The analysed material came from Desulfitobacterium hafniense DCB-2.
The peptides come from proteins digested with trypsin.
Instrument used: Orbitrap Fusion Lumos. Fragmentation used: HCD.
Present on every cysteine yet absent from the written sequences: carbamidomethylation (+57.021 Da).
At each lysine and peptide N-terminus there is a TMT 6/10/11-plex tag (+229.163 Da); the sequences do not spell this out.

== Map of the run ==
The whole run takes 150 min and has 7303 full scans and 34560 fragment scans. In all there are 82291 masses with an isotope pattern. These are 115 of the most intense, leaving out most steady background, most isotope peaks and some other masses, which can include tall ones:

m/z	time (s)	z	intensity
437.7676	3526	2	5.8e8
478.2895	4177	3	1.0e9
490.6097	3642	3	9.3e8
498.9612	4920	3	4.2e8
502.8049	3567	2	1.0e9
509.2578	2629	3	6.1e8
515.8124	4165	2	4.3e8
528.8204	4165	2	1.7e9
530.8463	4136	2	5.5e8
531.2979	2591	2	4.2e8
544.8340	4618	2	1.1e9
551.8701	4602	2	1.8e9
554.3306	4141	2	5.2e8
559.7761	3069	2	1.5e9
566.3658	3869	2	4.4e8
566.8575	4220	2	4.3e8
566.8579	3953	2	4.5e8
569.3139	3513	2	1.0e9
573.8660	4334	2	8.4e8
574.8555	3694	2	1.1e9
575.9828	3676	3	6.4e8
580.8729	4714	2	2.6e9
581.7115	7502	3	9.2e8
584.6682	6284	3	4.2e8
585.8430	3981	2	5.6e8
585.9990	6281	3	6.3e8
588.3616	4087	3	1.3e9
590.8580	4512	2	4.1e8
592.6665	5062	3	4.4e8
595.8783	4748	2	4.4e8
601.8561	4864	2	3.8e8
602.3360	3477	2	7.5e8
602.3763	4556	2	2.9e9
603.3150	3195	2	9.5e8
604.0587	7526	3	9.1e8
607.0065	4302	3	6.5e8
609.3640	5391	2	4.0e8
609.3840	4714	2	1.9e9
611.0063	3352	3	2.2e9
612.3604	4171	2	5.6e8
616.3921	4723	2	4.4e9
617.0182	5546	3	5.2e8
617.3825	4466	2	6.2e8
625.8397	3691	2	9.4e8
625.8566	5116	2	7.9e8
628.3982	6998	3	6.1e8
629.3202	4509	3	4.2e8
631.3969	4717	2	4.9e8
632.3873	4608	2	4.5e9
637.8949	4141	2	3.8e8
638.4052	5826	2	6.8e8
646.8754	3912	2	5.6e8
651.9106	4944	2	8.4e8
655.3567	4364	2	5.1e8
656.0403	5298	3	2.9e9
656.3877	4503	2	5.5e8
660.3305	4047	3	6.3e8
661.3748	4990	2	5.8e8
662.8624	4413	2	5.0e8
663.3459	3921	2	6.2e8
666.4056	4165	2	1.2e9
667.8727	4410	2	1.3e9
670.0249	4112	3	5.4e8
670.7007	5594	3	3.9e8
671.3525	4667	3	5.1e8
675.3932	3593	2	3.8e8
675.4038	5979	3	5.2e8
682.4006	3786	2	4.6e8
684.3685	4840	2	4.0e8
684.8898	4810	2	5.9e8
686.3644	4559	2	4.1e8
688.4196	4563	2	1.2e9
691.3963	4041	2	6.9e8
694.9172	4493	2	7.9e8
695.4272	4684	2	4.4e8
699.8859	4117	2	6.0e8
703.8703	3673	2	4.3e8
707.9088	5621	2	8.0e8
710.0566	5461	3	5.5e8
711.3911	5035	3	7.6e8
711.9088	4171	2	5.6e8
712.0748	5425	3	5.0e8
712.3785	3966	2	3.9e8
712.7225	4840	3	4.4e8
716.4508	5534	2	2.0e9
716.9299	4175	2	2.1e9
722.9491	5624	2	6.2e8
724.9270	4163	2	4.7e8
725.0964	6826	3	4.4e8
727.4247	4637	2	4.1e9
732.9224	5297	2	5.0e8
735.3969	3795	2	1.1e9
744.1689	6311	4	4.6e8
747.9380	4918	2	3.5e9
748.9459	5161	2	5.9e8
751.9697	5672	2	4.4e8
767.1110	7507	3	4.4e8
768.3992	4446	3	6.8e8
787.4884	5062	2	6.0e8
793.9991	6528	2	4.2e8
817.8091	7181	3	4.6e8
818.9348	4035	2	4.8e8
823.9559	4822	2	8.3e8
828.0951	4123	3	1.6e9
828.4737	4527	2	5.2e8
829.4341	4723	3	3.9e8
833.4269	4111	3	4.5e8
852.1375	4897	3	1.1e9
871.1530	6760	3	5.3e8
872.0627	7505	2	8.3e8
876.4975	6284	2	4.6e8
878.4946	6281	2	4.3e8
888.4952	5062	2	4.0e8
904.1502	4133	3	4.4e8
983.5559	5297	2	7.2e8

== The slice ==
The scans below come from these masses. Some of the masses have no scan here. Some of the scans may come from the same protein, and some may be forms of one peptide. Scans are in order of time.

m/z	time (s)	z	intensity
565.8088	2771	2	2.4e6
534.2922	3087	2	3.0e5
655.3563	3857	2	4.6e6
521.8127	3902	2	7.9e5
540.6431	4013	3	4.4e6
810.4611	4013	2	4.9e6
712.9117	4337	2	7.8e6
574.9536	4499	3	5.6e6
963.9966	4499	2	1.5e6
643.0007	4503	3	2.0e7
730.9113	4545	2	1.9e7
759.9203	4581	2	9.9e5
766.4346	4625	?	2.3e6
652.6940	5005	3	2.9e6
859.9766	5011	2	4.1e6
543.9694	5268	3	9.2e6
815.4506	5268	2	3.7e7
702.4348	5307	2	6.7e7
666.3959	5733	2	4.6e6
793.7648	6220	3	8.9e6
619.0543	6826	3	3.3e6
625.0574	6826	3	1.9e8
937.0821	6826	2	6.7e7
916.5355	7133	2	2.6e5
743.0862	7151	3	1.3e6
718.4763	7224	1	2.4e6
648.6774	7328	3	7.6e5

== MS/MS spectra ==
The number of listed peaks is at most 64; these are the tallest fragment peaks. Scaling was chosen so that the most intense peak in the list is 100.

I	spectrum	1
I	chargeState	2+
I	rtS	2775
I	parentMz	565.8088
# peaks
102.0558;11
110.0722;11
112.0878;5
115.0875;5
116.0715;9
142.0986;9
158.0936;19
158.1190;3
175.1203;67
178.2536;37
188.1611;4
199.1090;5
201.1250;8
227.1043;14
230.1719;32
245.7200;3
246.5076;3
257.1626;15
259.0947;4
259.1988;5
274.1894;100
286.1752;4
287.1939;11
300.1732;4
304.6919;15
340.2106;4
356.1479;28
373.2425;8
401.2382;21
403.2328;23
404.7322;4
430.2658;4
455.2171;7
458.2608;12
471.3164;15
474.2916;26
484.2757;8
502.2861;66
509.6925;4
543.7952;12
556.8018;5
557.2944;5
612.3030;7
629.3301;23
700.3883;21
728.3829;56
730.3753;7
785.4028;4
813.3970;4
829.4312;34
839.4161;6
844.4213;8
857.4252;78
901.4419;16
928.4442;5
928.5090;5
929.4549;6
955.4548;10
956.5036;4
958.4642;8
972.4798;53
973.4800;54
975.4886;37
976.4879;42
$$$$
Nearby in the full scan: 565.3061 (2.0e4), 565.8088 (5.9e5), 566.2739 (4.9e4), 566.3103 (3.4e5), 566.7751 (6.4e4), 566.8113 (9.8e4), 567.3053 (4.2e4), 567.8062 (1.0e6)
What each peak is: 274.1894 y2; 857.4252 b6; 175.1203 y1; 502.2861 b3; 728.3829 b5; 829.4312 a6; 230.1719 whole tag; 356.1479 internal-PEE; 474.2916 a3; 629.3301 y5; 403.2328 y3; 401.2382 b2; 700.3883 a5; 158.0936 y1-17; 257.1626 y2-17; 227.1043 internal-PE; 287.1939 b1; 102.0558 imm(E); 373.2425 a2; 844.4213 y7; 484.2757 b3-18; 455.2171 internal-PEEV; 730.3753 y6; 612.3030 y5-17; 839.4161 b6-18; 199.1090 internal-TP; 556.8018 prec-18(2+); 259.1988 a1; 112.0878 imm(R-17); 557.2944 prec-17(2+); 956.5036 b7; 259.0947 internal-EE
Best candidate: GNTPEEVR - 99%

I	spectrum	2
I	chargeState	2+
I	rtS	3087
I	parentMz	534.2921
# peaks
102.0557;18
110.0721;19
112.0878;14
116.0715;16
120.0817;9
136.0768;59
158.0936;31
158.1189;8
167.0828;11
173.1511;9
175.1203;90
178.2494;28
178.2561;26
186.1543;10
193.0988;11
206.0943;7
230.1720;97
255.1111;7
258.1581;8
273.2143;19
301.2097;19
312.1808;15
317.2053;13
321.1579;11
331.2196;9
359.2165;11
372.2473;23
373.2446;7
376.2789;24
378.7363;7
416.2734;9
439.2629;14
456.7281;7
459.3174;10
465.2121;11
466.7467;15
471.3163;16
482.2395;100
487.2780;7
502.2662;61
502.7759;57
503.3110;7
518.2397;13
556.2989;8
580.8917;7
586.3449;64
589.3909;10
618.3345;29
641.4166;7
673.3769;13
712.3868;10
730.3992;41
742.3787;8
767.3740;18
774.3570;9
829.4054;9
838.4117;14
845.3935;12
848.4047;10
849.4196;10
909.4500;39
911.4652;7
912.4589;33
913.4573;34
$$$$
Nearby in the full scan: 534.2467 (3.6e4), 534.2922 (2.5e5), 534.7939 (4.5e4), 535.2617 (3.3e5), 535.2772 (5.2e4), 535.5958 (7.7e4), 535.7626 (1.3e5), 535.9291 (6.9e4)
What each peak is: 482.2395 y4; 230.1720 whole tag; 175.1203 y1; 586.3449 b4; 136.0768 imm(Y); 730.3992 b6; 158.0936 y1-17; 372.2473 b2; 273.2143 a1; 301.2097 b1; 767.3740 y7; 471.3163 b3; 112.0878 imm(R-17); 673.3769 b5; 321.1579 y2-17; 465.2121 y4-17; 712.3868 b6-18
Best candidate: AAVDSGYR - 99%

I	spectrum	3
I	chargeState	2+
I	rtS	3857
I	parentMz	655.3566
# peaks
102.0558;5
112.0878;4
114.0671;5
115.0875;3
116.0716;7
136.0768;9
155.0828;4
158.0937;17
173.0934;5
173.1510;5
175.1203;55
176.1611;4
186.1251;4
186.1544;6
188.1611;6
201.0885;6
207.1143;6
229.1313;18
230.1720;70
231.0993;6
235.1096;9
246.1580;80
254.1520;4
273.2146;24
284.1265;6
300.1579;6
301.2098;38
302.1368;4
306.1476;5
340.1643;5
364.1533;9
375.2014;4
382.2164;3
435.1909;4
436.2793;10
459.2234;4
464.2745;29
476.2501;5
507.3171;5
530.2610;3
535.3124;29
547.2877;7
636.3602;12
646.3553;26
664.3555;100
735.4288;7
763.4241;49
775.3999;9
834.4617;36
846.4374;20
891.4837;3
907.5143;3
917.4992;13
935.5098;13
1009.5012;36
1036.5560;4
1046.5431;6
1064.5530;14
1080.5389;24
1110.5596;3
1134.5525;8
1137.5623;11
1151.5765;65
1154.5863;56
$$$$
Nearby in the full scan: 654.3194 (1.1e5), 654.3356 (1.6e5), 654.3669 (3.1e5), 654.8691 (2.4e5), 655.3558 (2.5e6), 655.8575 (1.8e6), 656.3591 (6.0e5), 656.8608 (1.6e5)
What each peak is: 664.3555 b4; 246.1580 y2; 230.1720 whole tag; 175.1203 y1; 763.4241 b5; 301.2098 b1; 1009.5012 y9; 834.4617 b6; 535.3124 b3; 464.2745 b2; 646.3553 y6; 273.2146 a1; 846.4374 y8; 229.1313 y2-17; 158.0937 y1-17; 1064.5530 b8; 917.4992 b7-18; 935.5098 b7; 636.3602 a4; 436.2793 a2; 235.1096 internal-YA; 136.0768 imm(Y); 775.3999 y7; 364.1533 internal-YAE; 735.4288 a5; 547.2877 y5; 231.0993 internal-TE; 207.1143 internal-YA-28; 1046.5431 b8-18; 201.0885 internal-AE; 300.1579 internal-AEV; 284.1265 internal-ATE-18; 507.3171 a3; 102.0558 imm(E); 173.0934 internal-AT; 476.2501 y4; 375.2014 y3; 155.0828 internal-AT-18; 302.1368 internal-ATE; 1036.5560 a8; 459.2234 y4-17; 112.0878 imm(R-17); 907.5143 a7; 530.2610 y5-17
Best candidate: AYAEVATEAR - 99%

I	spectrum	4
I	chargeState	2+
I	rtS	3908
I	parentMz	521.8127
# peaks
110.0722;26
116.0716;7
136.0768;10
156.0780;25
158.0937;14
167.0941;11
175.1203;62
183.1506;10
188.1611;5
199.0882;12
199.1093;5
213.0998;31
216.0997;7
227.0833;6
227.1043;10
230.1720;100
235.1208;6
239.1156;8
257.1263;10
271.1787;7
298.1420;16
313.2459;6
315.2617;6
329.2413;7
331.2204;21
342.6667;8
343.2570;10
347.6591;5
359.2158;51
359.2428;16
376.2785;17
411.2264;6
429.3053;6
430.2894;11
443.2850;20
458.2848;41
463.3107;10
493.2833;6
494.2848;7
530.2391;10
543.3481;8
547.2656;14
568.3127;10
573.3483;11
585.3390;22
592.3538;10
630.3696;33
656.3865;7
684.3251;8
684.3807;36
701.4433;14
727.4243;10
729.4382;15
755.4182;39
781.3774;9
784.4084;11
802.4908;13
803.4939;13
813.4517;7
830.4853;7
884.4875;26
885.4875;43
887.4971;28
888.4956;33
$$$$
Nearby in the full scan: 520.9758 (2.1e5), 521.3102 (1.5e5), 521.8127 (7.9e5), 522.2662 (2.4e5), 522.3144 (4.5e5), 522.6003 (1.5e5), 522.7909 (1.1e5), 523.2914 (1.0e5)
What each peak is: 230.1720 whole tag; 175.1203 y1; 359.2158 b1; 458.2848 b2; 755.4182 b5; 684.3807 b4; 585.3390 y5; 331.2204 a1; 359.2428 y3; 298.1420 internal-PEA; 158.0937 y1-17; 430.2894 a2; 568.3127 y5-17; 727.4243 a5; 271.1787 y2-17; 656.3865 a4; 411.2264 internal-PEAI
Best candidate: EVPEAIR - 95%

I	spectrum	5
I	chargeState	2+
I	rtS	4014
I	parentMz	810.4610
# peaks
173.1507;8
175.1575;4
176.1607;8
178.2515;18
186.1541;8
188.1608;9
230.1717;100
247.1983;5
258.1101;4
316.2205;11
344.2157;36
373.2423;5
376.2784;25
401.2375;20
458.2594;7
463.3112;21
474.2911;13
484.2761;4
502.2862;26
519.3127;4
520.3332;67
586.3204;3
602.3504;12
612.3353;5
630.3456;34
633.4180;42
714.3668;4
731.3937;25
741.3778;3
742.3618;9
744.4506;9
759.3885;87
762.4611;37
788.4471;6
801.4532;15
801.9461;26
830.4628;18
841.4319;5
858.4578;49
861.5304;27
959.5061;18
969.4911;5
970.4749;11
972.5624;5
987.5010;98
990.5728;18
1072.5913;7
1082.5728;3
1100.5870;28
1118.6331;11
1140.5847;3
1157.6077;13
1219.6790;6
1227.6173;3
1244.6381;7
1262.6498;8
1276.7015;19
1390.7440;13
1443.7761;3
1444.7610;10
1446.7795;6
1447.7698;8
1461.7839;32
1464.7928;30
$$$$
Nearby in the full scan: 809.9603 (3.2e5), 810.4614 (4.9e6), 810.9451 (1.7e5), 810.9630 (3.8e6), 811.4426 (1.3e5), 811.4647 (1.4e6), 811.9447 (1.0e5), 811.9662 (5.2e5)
What each peak is: 230.1717 whole tag; 987.5010 b7; 759.3885 b5; 520.3332 y3; 858.4578 b6; 633.4180 y4; 762.4611 y5; 344.2157 b1; 630.3456 b4; 1100.5870 b8; 861.5304 y6; 801.9461 prec-17(2+); 502.2862 b3; 376.2784 y1; 731.3937 a5; 463.3112 y2; 401.2375 b2; 1276.7015 y10; 990.5728 y7; 830.4628 a6; 959.5061 a7; 801.4532 prec-18(2+); 1157.6077 b9; 474.2911 a3; 602.3504 a4; 316.2205 a1; 1118.6331 y8; 970.4749 b7-17; 744.4506 y5-18; 742.3618 b5-17; 1072.5913 a8; 1244.6381 b10; 1219.6790 y9; 373.2423 a2; 969.4911 b7-18; 972.5624 y7-18; 841.4319 b6-17; 612.3353 b4-18; 258.1101 internal-QE; 484.2761 b3-18; 741.3778 b5-18; 1227.6173 b10-17; 1082.5728 b8-18; 1140.5847 b9-17
Best candidate: NGTQEVEIGSK - 99%

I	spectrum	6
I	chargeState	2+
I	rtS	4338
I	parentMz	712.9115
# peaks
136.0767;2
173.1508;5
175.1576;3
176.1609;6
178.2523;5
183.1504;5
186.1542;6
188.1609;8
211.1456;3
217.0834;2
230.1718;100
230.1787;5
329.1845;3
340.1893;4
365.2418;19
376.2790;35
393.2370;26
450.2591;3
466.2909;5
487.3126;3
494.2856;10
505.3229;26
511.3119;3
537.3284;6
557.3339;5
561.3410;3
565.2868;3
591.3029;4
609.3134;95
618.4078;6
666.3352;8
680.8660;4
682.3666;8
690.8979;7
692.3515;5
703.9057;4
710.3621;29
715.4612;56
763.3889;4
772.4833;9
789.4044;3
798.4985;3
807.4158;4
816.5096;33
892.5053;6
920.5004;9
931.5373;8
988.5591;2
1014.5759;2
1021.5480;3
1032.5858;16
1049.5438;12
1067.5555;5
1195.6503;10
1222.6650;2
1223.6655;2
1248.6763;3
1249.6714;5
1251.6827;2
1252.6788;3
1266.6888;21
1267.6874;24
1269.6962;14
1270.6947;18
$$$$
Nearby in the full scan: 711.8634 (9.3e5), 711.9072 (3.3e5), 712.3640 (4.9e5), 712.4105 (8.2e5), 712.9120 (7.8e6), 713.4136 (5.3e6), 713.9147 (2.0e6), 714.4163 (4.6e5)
What each peak is: 230.1718 whole tag; 609.3134 b3; 715.4612 y4; 376.2790 y1; 816.5096 y5; 710.3621 b4; 505.3229 y2; 393.2370 b1; 365.2418 a1; 1032.5858 y7; 1049.5438 b7; 494.2856 b2; 920.5004 b6; 682.3666 a4; 931.5373 y6; 892.5053 a6; 618.4078 y3; 466.2909 a2; 692.3515 b4-18; 183.1504 internal-PI-28; 807.4158 b5; 703.9057 prec-18(2+); 340.1893 internal-PIE; 591.3029 b3-18; 487.3126 y2-18; 789.4044 b5-18; 211.1456 internal-PI; 1021.5480 a7; 798.4985 y5-18; 136.0767 imm(Y); 217.0834 internal-TD; 1014.5759 y7-18
Best candidate: YTDTPIEK - 99%

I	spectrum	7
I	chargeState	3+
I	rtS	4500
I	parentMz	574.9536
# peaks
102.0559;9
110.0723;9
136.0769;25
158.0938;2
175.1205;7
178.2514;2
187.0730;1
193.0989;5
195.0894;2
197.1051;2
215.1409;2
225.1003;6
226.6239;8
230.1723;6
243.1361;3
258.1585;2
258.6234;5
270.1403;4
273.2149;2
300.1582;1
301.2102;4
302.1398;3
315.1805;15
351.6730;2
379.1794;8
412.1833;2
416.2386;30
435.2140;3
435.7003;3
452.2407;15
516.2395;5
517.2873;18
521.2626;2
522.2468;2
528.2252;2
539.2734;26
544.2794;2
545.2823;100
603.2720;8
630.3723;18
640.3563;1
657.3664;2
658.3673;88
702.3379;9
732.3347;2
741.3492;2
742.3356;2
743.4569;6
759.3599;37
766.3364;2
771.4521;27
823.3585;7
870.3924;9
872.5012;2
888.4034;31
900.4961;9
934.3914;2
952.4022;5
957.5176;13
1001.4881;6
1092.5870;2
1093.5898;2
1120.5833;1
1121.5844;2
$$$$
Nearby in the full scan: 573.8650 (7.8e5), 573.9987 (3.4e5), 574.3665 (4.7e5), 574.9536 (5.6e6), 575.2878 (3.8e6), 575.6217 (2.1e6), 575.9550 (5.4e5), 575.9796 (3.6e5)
What each peak is: 545.2823 b3; 658.3673 b4; 759.3599 y7-64; 888.4034 y8-64; 416.2386 b2; 771.4521 b5; 539.2734 y5-64; 136.0769 imm(Y); 517.2873 a3; 630.3723 a4; 315.1805 y3-64; 452.2407 y4-64; 957.5176 b7; 110.0723 imm(H); 900.4961 b6; 702.3379 y6-64; 102.0559 imm(E); 603.2720 y5; 379.1794 y3; 226.6239 y4-64(2+); 823.3585 y7; 175.1205 y1; 1001.4881 y9-64; 743.4569 a5; 230.1723 whole tag; 225.1003 internal-SH; 516.2395 y4; 952.4022 y8; 258.6234 y4(2+); 270.1403 y5-64(2+); 301.2102 b1; 243.1361 internal-EL; 302.1398 y5(2+); 215.1409 internal-EL-28; 195.0894 internal-HG; 1093.5898 a8 iso1; 412.1833 y7(2+); 1092.5870 a8; 197.1051 internal-SH-28; 766.3364 y6; 258.1585 y2-64; 872.5012 a6; 158.0938 y1-17; 934.3914 y8-18; 273.2149 a1; 300.1582 internal-LEG; 187.0730 internal-EG; 1120.5833 b8; 640.3563 b4-18
Best candidate: ADELLEGYSHGM[Oxidation]R - 99%

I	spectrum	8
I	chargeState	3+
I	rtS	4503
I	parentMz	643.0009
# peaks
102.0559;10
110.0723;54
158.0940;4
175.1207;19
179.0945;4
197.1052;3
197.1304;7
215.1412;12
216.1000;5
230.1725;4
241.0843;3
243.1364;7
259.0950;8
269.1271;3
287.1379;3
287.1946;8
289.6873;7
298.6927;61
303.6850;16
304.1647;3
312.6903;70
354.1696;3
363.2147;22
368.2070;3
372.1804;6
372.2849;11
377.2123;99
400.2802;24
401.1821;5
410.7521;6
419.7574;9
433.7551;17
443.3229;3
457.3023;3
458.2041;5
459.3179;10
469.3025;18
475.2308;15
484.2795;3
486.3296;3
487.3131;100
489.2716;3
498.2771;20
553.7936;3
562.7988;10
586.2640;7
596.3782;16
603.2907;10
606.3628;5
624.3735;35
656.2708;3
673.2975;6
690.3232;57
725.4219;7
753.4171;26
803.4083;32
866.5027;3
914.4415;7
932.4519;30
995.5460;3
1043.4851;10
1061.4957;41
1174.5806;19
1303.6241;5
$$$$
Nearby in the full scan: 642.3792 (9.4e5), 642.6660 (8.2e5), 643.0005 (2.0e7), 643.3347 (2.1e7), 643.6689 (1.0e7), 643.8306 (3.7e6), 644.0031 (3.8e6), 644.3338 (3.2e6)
What each peak is: 487.3131 b3; 377.2123 b5(2+); 312.6903 b4(2+); 690.3232 y6; 110.0723 imm(H); 1061.4957 y9; 624.3735 b4; 803.4083 y7; 932.4519 y8; 753.4171 b5; 400.2802 b2; 498.2771 b7(2+); 175.1207 y1; 1174.5806 y10; 469.3025 b3-18; 433.7551 b6(2+); 303.6850 b4-18(2+); 596.3782 a4; 475.2308 y4; 215.1412 internal-EI-28; 372.2849 a2; 603.2907 y5; 102.0559 imm(E); 459.3179 a3; 562.7988 b8(2+); 1043.4851 y9-18; 259.0950 internal-EE; 287.1946 b1; 725.4219 a5; 243.1364 internal-EI; 914.4415 y8-18; 586.2640 y5-17; 372.1804 internal-EIE; 673.2975 y6-17; 216.1000 internal-SQ; 606.3628 b4-18; 1303.6241 y11; 401.1821 y3-17; 458.2041 y4-17; 230.1725 whole tag; 158.0940 y1-17; 866.5027 b6; 241.0843 internal-EE-18; 304.1647 y2; 354.1696 internal-EIE-18; 368.2070 b5-18(2+); 995.5460 b7; 553.7936 b8-18(2+); 287.1379 y2-17; 489.2716 b7-18(2+)
Best candidate: GISHEIEEISQGNER - 99%

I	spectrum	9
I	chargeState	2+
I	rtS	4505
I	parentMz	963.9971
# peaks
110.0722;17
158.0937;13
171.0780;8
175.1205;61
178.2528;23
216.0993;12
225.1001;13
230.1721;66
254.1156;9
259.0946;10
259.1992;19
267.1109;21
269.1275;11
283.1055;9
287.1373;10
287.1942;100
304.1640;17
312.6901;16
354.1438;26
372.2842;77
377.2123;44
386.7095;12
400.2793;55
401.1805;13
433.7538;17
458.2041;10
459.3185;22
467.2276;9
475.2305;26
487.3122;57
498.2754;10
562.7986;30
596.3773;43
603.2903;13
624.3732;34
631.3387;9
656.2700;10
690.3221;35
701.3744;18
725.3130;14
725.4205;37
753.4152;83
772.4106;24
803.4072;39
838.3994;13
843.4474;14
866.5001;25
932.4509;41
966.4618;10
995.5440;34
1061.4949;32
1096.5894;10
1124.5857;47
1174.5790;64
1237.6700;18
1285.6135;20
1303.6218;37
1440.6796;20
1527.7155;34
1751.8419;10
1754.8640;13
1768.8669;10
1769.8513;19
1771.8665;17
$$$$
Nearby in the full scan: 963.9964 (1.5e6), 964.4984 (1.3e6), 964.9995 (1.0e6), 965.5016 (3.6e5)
Same neutral mass as scan 8, at another charge and at about the same time. Shared peaks include that scan's y4, y5, y6, y7, y8, y9, y10 and y11.
What each peak is: 287.1942 b1; 753.4152 b5; 372.2842 a2; 230.1721 whole tag; 1174.5790 y10; 175.1205 y1; 487.3122 b3; 400.2793 b2; 1124.5857 b8; 596.3773 a4; 932.4509 y8; 803.4072 y7; 1303.6218 y11; 725.4205 a5; 690.3221 y6; 995.5440 b7; 624.3732 b4; 1527.7155 y13; 1061.4949 y9; 562.7986 b8(2+); 475.2305 y4; 354.1438 internal-SHE; 866.5001 b6; 459.3185 a3; 267.1109 internal-HE; 1440.6796 y12; 1285.6135 y11-18; 259.1992 a1; 1237.6700 b9; 110.0722 imm(H); 304.1640 y2; 158.0937 y1-17; 225.1001 internal-SH; 401.1805 y3-17; 603.2903 y5; 216.0993 internal-SQ; 458.2041 y4-17; 498.2754 b7(2+); 287.1373 y2-17; 259.0946 internal-EE; 1096.5894 a8; 467.2276 internal-ISHE
Best candidate: GISHEIEEISQGNER - 99%

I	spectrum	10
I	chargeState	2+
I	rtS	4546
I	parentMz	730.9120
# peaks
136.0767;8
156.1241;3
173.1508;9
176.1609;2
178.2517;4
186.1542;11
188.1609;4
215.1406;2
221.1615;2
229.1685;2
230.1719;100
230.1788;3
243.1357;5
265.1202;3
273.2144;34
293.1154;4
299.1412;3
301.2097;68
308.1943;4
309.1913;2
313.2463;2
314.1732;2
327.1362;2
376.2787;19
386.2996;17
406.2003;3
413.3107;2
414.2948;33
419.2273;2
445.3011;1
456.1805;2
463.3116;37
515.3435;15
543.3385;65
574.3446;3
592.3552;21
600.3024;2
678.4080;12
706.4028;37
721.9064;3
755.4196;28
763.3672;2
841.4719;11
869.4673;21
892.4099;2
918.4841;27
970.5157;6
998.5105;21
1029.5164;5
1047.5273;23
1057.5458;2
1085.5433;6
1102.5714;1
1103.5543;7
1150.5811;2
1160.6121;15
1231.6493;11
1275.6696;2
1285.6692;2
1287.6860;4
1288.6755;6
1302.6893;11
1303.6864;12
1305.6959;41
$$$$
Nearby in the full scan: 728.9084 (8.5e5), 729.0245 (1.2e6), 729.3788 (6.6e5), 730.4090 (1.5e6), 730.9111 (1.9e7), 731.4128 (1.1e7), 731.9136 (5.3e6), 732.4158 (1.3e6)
What each peak is: 230.1719 whole tag; 301.2097 b1; 543.3385 b3; 463.3116 y2; 706.4028 b4; 273.2144 a1; 414.2948 b2; 755.4196 y4; 918.4841 y5; 1047.5273 y6; 998.5105 b6; 592.3552 y3; 869.4673 b5; 376.2787 y1; 386.2996 a2; 1160.6121 y7; 515.3435 a3; 678.4080 a4; 841.4719 a5; 136.0767 imm(Y); 970.5157 a6; 1085.5433 b7; 1029.5164 y6-18; 243.1357 internal-IE; 293.1154 internal-EY; 574.3446 y3-18; 299.1412 internal-YY-28; 265.1202 internal-EY-28; 406.2003 internal-IEY; 721.9064 prec-18(2+); 456.1805 internal-EYY; 1057.5458 a7; 327.1362 internal-YY; 215.1406 internal-IE-28; 445.3011 y2-18
Best candidate: AIEYYESK - 99%

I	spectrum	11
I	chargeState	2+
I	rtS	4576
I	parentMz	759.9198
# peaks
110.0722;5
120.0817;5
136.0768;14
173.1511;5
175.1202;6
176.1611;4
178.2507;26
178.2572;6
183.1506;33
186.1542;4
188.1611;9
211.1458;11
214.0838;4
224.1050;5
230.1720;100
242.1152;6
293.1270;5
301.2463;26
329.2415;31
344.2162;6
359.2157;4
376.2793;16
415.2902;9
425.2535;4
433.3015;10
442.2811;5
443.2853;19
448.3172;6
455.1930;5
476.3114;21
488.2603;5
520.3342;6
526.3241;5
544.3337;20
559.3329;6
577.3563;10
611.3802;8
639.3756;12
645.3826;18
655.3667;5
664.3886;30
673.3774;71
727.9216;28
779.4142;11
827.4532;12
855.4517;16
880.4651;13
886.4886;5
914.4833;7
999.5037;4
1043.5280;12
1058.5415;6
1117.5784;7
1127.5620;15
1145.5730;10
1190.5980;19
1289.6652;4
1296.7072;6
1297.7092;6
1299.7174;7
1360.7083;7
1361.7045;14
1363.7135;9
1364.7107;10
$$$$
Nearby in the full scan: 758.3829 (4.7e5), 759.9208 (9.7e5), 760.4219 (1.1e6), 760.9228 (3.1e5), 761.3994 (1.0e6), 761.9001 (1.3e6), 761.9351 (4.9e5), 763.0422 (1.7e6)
What each peak is: 230.1720 whole tag; 329.2415 b1; 664.3886 y5; 301.2463 a1; 476.3114 b2; 1190.5980 y9; 855.4517 b5; 376.2793 y1; 136.0768 imm(Y); 880.4651 y7; 639.3756 b3; 1043.5280 y8; 827.4532 a5; 779.4142 y6; 433.3015 y2; 577.3563 y4; 415.2902 y2-18; 611.3802 a3; 520.3342 y3; 448.3172 a2; 120.0817 imm(F); 999.5037 b7
Best candidate: VFYTDSGSGK - 99%

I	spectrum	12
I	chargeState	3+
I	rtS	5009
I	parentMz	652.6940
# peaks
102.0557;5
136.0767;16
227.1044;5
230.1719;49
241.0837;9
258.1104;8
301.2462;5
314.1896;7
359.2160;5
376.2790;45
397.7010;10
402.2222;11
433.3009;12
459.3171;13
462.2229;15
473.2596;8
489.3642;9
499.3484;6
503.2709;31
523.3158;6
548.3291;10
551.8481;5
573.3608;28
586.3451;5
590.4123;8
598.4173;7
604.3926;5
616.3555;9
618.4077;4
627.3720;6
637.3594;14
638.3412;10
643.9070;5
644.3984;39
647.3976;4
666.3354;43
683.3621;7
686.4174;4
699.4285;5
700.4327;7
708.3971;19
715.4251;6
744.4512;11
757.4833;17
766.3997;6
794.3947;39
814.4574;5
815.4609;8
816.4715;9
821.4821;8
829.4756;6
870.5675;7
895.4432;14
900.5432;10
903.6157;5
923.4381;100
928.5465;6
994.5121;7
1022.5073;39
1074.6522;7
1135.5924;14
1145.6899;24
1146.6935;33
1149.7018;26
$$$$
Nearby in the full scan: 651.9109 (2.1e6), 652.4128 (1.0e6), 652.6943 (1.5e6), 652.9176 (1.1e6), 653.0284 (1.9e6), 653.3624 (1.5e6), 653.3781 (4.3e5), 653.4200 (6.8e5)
What each peak is: 923.4381 b6; 230.1719 whole tag; 376.2790 y1; 666.3354 b4; 794.3947 b5; 1022.5073 b7; 644.3984 y4-64; 503.2709 b3; 573.3608 y3-64; 708.3971 y4; 757.4833 y5-64; 136.0767 imm(Y); 637.3594 y3; 1135.5924 b8; 895.4432 a6; 459.3171 y2-64; 638.3412 a4; 258.1104 internal-QE; 821.4821 y5; 994.5121 a7; 870.5675 y6-64; 766.3997 a5; 523.3158 y2; 359.2160 b1; 102.0557 imm(E)
Best candidate: ESGYQEVLIANM[Oxidation]K - 99%

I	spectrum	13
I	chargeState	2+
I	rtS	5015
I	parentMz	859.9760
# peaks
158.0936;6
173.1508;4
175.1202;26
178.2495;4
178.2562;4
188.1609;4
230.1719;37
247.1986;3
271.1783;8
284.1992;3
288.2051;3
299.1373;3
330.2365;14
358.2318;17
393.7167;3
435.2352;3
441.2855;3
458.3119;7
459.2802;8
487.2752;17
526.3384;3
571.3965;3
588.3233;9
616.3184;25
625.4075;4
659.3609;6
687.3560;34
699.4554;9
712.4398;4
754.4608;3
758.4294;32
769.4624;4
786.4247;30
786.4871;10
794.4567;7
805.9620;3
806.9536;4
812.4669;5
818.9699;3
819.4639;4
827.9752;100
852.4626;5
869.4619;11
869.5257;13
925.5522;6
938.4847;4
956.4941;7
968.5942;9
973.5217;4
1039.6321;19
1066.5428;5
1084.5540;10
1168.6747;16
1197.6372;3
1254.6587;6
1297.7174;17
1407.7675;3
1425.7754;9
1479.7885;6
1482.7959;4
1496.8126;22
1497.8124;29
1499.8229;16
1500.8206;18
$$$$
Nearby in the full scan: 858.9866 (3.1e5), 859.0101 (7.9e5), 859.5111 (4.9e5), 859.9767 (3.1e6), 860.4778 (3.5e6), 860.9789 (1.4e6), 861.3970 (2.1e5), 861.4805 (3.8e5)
What each peak is: 827.9752 prec-64(2+); 230.1719 whole tag; 687.3560 b4; 758.4294 a5; 786.4247 b5; 175.1202 y1; 616.3184 b3; 1039.6321 y10-64; 487.2752 b2; 1297.7174 y12-64; 358.2318 b1; 1168.6747 y11-64; 330.2365 a1; 869.5257 y8-64; 869.4619 b6-64; 1084.5540 b8-64; 786.4871 y7; 588.3233 a3; 968.5942 y9-64; 699.4554 y6; 271.1783 y2-17; 459.2802 a2; 458.3119 y4; 956.4941 b7-64; 1254.6587 b10-64; 659.3609 a4; 158.0936 y1-17; 769.4624 y7-17; 288.2051 y2; 571.3965 y5; 1197.6372 b9-64; 441.2855 y4-17; 284.1992 internal-IGL
Best candidate: QEEAVM[Oxidation]SQIGLLR - 99%

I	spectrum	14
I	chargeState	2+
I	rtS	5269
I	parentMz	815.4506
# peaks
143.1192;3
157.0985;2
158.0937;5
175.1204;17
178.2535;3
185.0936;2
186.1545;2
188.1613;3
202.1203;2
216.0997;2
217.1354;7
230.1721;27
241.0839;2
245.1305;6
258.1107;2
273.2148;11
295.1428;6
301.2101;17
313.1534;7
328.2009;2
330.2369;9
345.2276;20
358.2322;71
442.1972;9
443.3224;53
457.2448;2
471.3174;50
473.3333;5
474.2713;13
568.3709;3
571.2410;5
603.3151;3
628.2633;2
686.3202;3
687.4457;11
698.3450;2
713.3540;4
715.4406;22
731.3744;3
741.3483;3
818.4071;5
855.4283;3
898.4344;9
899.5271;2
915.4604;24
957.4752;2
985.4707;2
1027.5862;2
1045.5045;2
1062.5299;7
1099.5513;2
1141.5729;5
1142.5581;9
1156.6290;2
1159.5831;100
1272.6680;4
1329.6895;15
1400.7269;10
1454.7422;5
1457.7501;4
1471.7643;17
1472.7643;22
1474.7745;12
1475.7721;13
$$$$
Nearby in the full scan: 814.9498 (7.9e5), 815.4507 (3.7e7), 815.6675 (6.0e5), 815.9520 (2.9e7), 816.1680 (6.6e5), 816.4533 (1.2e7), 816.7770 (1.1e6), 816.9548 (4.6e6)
What each peak is: 1159.5831 y10; 358.2322 b2; 443.3224 a3; 471.3174 b3; 230.1721 whole tag; 915.4604 y8; 715.4406 b5; 345.2276 y3; 301.2101 b1; 175.1204 y1; 1329.6895 y12; 474.2713 y4; 273.2148 a1; 687.4457 a5; 1142.5581 y10-17; 898.4344 y8-17; 330.2369 a2; 442.1972 internal-PSQE; 1062.5299 y9; 217.1354 internal-PF-28; 313.1534 internal-PSQ; 295.1428 internal-PSQ-18; 245.1305 internal-PF; 158.0937 y1-17; 1141.5729 y10-18; 571.2410 internal-PSQEE; 818.4071 y7; 1272.6680 y11; 568.3709 b4; 603.3151 y5; 731.3744 y6; 686.3202 internal-PFPSQE; 328.2009 y3-17; 1156.6290 b9; 899.5271 b7; 628.2633 internal-PSQEEG; 216.0997 internal-SQ; 258.1107 internal-QE; 185.0936 internal-PS; 1045.5045 y9-17; 1027.5862 b8; 157.0985 internal-PS-28; 457.2448 y4-17
Best candidate: AGIPFPSQEEGLR - 99%

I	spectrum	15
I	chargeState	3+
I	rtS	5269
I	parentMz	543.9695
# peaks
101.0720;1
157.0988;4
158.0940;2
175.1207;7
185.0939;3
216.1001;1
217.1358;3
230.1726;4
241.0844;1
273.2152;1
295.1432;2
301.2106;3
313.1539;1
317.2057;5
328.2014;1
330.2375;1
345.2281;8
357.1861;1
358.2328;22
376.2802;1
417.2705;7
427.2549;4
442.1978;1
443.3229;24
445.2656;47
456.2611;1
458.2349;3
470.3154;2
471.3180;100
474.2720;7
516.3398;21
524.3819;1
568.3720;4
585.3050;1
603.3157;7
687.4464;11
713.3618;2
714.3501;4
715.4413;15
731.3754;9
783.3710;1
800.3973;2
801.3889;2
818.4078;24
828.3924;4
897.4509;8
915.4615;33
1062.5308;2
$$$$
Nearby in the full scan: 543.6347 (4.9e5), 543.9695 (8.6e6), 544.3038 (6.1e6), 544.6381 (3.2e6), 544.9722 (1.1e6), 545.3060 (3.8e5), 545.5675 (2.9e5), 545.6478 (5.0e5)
Same neutral mass as scan 14, at another charge and at about the same time. The peaks in common include scan 14's y1, y3, y4, y5, y6, y7, y8 and y9.
What each peak is: 471.3180 b3; 915.4615 y8; 818.4078 y7; 443.3229 a3; 358.2328 b2; 715.4413 b5; 687.4464 a5; 731.3754 y6; 345.2281 y3; 897.4509 y8-18; 474.2720 y4; 603.3157 y5; 175.1207 y1; 714.3501 y6-17; 230.1726 whole tag; 157.0988 internal-PS-28; 568.3720 b4; 301.2106 b1; 458.2349 y8(2+); 185.0939 internal-PS; 800.3973 y7-18; 295.1432 internal-PSQ-18; 158.0940 y1-17; 713.3618 y6-18; 1062.5308 y9; 801.3889 y7-17; 216.1001 internal-SQ; 313.1539 internal-PSQ; 328.2014 y3-17; 442.1978 internal-PSQE; 330.2375 a2; 273.2152 a1; 585.3050 y5-18; 101.0720 imm(Q); 456.2611 y4-18; 357.1861 y6-18(2+)
Best candidate: AGIPFPSQEEGLR - 99%

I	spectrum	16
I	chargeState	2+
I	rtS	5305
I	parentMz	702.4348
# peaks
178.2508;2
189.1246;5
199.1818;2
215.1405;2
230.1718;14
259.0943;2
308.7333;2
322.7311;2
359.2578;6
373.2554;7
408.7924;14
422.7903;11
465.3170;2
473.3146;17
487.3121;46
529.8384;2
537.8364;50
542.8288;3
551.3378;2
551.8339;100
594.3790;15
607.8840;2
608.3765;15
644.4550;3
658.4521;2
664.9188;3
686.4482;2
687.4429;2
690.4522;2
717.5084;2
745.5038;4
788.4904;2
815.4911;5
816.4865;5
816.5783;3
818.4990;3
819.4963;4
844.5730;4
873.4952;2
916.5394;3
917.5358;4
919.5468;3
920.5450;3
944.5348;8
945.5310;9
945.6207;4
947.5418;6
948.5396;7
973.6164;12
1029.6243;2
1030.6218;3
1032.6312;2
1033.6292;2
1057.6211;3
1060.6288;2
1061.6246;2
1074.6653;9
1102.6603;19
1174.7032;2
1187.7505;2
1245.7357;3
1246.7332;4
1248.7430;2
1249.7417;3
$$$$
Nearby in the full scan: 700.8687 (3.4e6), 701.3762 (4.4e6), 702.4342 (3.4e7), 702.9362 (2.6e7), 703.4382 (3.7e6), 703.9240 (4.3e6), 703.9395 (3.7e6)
What each peak is: 551.8339 b6(2+); 487.3121 b5(2+); 1102.6603 b6; 608.3765 b7(2+); 230.1718 whole tag; 973.6164 b5; 422.7903 b4(2+); 1074.6653 a6; 189.1246 y2; 745.5038 b3; 945.6207 a5; 844.5730 b4; 664.9188 b8(2+); 644.4550 b2; 816.5783 a4; 542.8288 b6-18(2+); 717.5084 a3; 259.0943 internal-EE
Best candidate: GKTVEEILG - 99%

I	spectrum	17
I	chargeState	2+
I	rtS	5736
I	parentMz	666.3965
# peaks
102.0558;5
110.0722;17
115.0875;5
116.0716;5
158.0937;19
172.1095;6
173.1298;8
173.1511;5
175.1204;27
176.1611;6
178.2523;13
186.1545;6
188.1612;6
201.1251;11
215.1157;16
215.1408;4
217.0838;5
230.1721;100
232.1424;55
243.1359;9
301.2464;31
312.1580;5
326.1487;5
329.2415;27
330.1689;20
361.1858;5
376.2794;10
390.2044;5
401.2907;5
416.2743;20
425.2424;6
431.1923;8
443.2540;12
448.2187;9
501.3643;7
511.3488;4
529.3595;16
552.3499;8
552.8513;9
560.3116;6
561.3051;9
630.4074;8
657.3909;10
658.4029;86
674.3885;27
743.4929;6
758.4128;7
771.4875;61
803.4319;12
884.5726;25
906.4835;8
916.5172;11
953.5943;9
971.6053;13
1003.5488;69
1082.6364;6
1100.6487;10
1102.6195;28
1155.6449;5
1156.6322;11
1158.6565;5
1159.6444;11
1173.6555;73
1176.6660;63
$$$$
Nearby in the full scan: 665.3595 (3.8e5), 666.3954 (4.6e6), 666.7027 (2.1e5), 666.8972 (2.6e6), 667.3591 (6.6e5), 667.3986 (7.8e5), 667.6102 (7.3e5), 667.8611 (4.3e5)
What each peak is: 230.1721 whole tag; 658.4029 b4; 1003.5488 y9; 771.4875 b5; 232.1424 y2; 301.2464 a1; 329.2415 b1; 175.1204 y1; 674.3885 y6; 884.5726 b6; 330.1689 internal-SLE; 416.2743 b2; 158.0937 y1-17; 529.3595 b3; 215.1157 y2-17; 971.6053 b7; 443.2540 internal-SLEL; 803.4319 y7; 916.5172 y8; 201.1251 internal-SL; 657.3909 prec-18(2+); 1100.6487 b8; 448.2187 y4; 561.3051 y5; 953.5943 b7-18; 243.1359 internal-LE; 173.1298 internal-SL-28; 630.4074 a4; 431.1923 y4-17; 501.3643 a3; 1082.6364 b8-18; 743.4929 a5; 102.0558 imm(E); 361.1858 y3; 217.0838 internal-SE; 312.1580 internal-SLE-18; 215.1408 internal-LE-28; 511.3488 b3-18
Best candidate: VSLELLSEGR - 99%

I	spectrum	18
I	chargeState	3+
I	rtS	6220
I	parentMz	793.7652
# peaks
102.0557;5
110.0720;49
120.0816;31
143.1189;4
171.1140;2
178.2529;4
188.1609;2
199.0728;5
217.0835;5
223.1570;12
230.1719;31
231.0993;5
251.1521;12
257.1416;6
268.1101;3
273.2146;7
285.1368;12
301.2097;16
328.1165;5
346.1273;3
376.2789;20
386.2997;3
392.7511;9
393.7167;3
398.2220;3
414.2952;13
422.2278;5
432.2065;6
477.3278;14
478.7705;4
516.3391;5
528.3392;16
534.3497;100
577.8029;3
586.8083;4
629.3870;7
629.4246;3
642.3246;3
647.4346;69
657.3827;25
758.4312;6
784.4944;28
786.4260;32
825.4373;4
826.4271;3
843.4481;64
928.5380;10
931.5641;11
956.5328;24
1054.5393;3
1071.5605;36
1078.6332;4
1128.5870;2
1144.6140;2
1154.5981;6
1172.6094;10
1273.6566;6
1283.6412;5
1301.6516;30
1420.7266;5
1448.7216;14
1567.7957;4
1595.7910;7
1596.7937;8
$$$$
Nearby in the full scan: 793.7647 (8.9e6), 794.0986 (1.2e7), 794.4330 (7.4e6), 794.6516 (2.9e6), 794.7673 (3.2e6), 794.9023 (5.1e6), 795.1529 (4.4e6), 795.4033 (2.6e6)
What each peak is: 534.3497 y3; 647.4346 y4; 843.4481 b6; 110.0720 imm(H); 1071.5605 b8; 786.4260 b5; 230.1719 whole tag; 120.0816 imm(F); 1301.6516 b10; 784.4944 y5; 657.3827 b4; 956.5328 b7; 376.2789 y1; 528.3392 b3; 301.2097 b1; 477.3278 y2; 1448.7216 b11; 414.2952 b2; 285.1368 internal-FH; 251.1521 internal-HL; 223.1570 internal-HL-28; 931.5641 y6; 928.5380 a7; 1172.6094 b9; 392.7511 y5(2+); 1596.7937 b12 iso1; 629.3870 a4; 1595.7910 b12; 273.2146 a1; 758.4312 a5; 1273.6566 a10; 1154.5981 b9-18; 432.2065 internal-FFH; 257.1416 internal-FH-28; 1283.6412 b10-18; 231.0993 internal-TE; 1420.7266 a11; 217.0835 internal-DT; 328.1165 internal-DTE-18; 102.0557 imm(E); 516.3391 y3-18; 199.0728 internal-DT-18; 825.4373 b6-18; 143.1189 internal-GI-28; 1078.6332 y7; 1567.7957 a12; 629.4246 y4-18; 346.1273 internal-DTE; 386.2997 a2; 398.2220 internal-FHL; 826.4271 b6-17; 1054.5393 b8-17; 171.1140 internal-GI; 1144.6140 a9
Best candidate: ALNEEGIDTEFFHLGTK - 99%

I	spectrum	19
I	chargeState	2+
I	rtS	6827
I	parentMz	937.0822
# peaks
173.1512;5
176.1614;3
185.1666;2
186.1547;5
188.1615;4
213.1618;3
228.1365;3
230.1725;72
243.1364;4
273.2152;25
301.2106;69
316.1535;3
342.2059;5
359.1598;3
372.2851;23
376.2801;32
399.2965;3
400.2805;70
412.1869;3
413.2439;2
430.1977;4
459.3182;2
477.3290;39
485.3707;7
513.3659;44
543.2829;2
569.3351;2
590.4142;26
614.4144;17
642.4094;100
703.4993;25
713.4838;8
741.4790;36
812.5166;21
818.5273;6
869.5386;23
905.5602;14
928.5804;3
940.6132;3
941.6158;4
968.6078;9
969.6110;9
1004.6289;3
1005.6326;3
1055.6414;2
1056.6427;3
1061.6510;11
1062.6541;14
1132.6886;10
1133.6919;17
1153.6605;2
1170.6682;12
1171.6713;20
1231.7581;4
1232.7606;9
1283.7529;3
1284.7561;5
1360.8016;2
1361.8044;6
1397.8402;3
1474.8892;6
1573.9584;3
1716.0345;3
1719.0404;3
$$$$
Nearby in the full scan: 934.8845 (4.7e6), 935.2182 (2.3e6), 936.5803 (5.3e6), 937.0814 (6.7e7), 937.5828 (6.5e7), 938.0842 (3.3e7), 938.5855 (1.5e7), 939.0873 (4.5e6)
What each peak is: 642.4094 b4; 230.1725 whole tag; 400.2805 b2; 301.2106 b1; 513.3659 b3; 477.3290 y2; 741.4790 b5; 376.2801 y1; 590.4142 y3; 273.2152 a1; 703.4993 y4; 869.5386 b7; 372.2851 a2; 812.5166 b6; 614.4144 a4; 905.5602 y6; 1062.6541 y8 iso1; 1170.6682 b10; 1061.6510 y8; 1132.6886 y9; 969.6110 b8 iso1; 968.6078 b8; 713.4838 a5; 485.3707 a3; 818.5273 y5; 342.2059 internal-VLE; 1231.7581 y10; 243.1364 internal-LE; 941.6158 a8 iso1; 1005.6326 y7 iso1; 1004.6289 y7; 228.1365 internal-VAG; 940.6132 a8; 359.1598 internal-GVSD; 316.1535 internal-SDI; 213.1618 internal-VL; 1056.6427 b9 iso1; 1283.7529 b11; 1055.6414 b9; 1360.8016 y11; 185.1666 internal-VL-28; 413.2439 internal-LEVA; 459.3182 y2-18
Best candidate: AVLEVAGVSDILTK - 99%

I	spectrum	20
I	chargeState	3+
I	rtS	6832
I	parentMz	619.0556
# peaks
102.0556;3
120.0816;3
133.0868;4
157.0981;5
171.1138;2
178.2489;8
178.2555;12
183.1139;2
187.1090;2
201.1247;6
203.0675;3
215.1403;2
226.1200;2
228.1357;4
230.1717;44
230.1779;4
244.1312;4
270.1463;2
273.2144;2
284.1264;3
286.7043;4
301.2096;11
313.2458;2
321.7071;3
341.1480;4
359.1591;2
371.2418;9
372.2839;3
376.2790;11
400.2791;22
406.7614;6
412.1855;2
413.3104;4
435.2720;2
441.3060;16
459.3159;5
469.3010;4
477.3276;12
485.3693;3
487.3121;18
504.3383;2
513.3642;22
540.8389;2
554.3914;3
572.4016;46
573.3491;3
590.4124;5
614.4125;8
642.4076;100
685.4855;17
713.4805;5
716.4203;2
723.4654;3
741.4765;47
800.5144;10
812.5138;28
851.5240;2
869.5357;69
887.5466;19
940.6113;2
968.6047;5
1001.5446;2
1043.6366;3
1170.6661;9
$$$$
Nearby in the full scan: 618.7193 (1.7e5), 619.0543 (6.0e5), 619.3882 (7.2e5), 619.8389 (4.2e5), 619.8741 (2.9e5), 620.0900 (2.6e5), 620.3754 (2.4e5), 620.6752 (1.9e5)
What each peak is: nothing assigned
Best candidate: no reliable match

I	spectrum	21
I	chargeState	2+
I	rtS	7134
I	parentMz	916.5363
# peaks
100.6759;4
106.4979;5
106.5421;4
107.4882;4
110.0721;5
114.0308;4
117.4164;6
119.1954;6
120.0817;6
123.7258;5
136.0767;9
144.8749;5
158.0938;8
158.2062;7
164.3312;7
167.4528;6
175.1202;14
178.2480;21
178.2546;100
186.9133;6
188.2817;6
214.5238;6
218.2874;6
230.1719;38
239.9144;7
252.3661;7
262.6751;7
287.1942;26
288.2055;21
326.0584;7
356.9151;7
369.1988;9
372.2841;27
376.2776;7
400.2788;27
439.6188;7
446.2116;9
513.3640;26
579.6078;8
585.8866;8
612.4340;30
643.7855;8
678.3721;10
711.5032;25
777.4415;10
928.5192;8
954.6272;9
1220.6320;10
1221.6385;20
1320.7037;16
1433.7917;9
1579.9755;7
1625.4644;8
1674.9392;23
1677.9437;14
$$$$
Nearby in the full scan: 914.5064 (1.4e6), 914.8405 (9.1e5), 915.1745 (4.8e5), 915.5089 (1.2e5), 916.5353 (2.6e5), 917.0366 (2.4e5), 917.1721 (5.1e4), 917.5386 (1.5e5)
What each peak is: 230.1719 whole tag; 612.4340 b4; 372.2841 a2; 400.2788 b2; 513.3640 b3; 287.1942 b1; 711.5032 b5; 288.2055 y2; 175.1202 y1; 1220.6320 y10; 136.0767 imm(Y); 158.0938 y1-17
Best candidate: GILVVLEQYNGELR - 90%

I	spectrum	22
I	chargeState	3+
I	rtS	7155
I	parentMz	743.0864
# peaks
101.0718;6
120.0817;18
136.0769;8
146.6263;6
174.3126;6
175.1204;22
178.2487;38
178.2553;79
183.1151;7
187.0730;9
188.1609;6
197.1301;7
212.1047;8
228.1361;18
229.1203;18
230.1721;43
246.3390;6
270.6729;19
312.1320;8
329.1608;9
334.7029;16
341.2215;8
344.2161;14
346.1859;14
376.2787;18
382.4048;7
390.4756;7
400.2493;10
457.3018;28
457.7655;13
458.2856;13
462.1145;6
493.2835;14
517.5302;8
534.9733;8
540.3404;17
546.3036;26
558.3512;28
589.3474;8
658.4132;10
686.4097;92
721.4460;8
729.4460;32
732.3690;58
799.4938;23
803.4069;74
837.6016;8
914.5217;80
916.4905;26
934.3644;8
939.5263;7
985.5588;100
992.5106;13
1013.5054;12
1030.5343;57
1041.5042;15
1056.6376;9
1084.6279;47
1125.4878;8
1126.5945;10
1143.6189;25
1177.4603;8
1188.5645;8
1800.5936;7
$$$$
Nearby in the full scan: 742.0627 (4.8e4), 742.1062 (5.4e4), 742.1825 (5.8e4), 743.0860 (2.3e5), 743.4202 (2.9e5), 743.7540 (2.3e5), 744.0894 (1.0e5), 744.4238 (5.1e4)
What each peak is: 985.5588 b7; 686.4097 b4; 914.5217 b6; 803.4069 y8; 732.3690 y7; 1030.5343 y10; 1084.6279 b8; 230.1721 whole tag; 558.3512 b3; 457.3018 b2; 916.4905 y9; 546.3036 y5; 1143.6189 y11; 799.4938 b5; 175.1204 y1; 228.1361 internal-IN; 229.1203 internal-ID; 540.3404 b3-18; 346.1859 y3; 344.2161 b1; 1013.5054 y10-17; 1126.5945 y11-17; 658.4132 a4; 187.0730 internal-DA; 329.1608 y3-17; 1056.6376 a8; 341.2215 internal-INL; 101.0718 imm(Q)
Best candidate: NLTQIDAVINLAGESIGNR - 99%

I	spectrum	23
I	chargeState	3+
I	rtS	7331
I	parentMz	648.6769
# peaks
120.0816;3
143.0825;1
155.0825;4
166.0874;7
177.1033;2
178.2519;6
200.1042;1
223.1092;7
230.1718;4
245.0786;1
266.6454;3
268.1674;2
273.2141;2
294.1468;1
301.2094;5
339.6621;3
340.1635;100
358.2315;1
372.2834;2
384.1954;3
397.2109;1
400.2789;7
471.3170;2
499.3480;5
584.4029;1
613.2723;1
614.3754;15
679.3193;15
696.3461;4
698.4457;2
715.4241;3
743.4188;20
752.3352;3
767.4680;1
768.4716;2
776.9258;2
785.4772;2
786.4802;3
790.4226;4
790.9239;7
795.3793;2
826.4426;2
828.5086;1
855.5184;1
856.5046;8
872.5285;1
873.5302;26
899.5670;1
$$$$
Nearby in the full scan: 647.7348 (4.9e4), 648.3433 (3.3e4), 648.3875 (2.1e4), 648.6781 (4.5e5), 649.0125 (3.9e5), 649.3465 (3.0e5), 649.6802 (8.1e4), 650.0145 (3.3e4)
What each peak is: nothing assigned
Best candidate: no peptide assigned

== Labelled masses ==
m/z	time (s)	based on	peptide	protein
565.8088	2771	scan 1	GNTPEEVR	NADPH-dependent FMN reductase (B8FVA6)
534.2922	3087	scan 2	AAVDSGYR	Electron transfer flavoprotein alpha/beta-subunit (B8FWN7)
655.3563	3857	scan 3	AYAEVATEAR	Electron transfer flavoprotein alpha/beta-subunit (B8FWN7)
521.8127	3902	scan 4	EVPEAIR	rpsE
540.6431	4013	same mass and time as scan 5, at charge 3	NGTQEVEIGSK	Methyl-accepting chemotaxis sensory transducer with Cache sensor (B8FY43)
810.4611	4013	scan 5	NGTQEVEIGSK	Methyl-accepting chemotaxis sensory transducer with Cache sensor (B8FY43)
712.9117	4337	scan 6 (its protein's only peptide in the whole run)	YTDTPIEK	Nitroreductase (B8G126) (rests on one peptide)
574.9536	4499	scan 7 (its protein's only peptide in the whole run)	ADELLEGYSHGM[Oxidation]R	ABC transporter related (B8FV75) (rests on one peptide)
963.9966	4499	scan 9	GISHEIEEISQGNER	Methyl-accepting chemotaxis sensory transducer with Cache sensor (B8FY43)
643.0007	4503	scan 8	GISHEIEEISQGNER	Methyl-accepting chemotaxis sensory transducer with Cache sensor (B8FY43)
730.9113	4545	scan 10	AIEYYESK	Transcriptional regulator, MerR family (B8FUD7)
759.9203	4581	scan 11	VFYTDSGSGK	NADPH-dependent FMN reductase (B8FVA6)
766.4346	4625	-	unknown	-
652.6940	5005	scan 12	ESGYQEVLIANM[Oxidation]K	Transcriptional regulator, MerR family (B8FUD7)
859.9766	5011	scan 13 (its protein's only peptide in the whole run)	QEEAVM[Oxidation]SQIGLLR	ybeY (rests on one peptide)
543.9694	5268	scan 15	AGIPFPSQEEGLR	NADPH-dependent FMN reductase (B8FVA6)
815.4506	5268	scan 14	AGIPFPSQEEGLR	NADPH-dependent FMN reductase (B8FVA6)
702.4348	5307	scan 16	GKTVEEILG	rpsE
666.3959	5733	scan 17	VSLELLSEGR	Electron transfer flavoprotein alpha/beta-subunit (B8FWN7)
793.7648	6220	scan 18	ALNEEGIDTEFFHLGTK	NADPH-dependent FMN reductase (B8FVA6)
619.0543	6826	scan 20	unknown	-
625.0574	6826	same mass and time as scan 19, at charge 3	AVLEVAGVSDILTK	rpsE
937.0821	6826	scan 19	AVLEVAGVSDILTK	rpsE
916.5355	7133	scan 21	GILVVLEQYNGELR	Electron transfer flavoprotein alpha/beta-subunit (B8FWN7)
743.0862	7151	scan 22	NLTQIDAVINLAGESIGNR	TIGR01777 family protein (B8G1A3)
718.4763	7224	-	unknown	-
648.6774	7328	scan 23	unknown	-

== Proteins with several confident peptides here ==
- Scans 1, 11, 14, 15 and 18: 4 peptides of NADPH-dependent FMN reductase (Dhaf_2588, B8FVA6). These scans cover residues 26-42, 100-109, 157-164 and 193-205 of its 210 residues.
- Scans 2, 3, 17 and 21: 4 peptides of Electron transfer flavoprotein alpha/beta-subunit (Dhaf_4534, B8FWN7). These scans cover residues 4-17, 19-28, 143-152 and 243-250 of its 328 residues.
- Scans 4, 16 and 19: 3 peptides of Small ribosomal subunit protein uS5 (rpsE, B8G1Y3). These scans cover residues 55-61, 113-126 and 158-166 of its 166 residues.
- Scans 5, 8 and 9: 2 peptides of Methyl-accepting chemotaxis sensory transducer with Cache sensor (Dhaf_0079, B8FY43). These scans cover residues 480-490 and 515-529 of its 588 residues.
- Scans 10 and 12: 2 peptides of Transcriptional regulator, MerR family (Dhaf_2524, B8FUD7). These scans cover residues 16-23 and 252-264 of its 298 residues.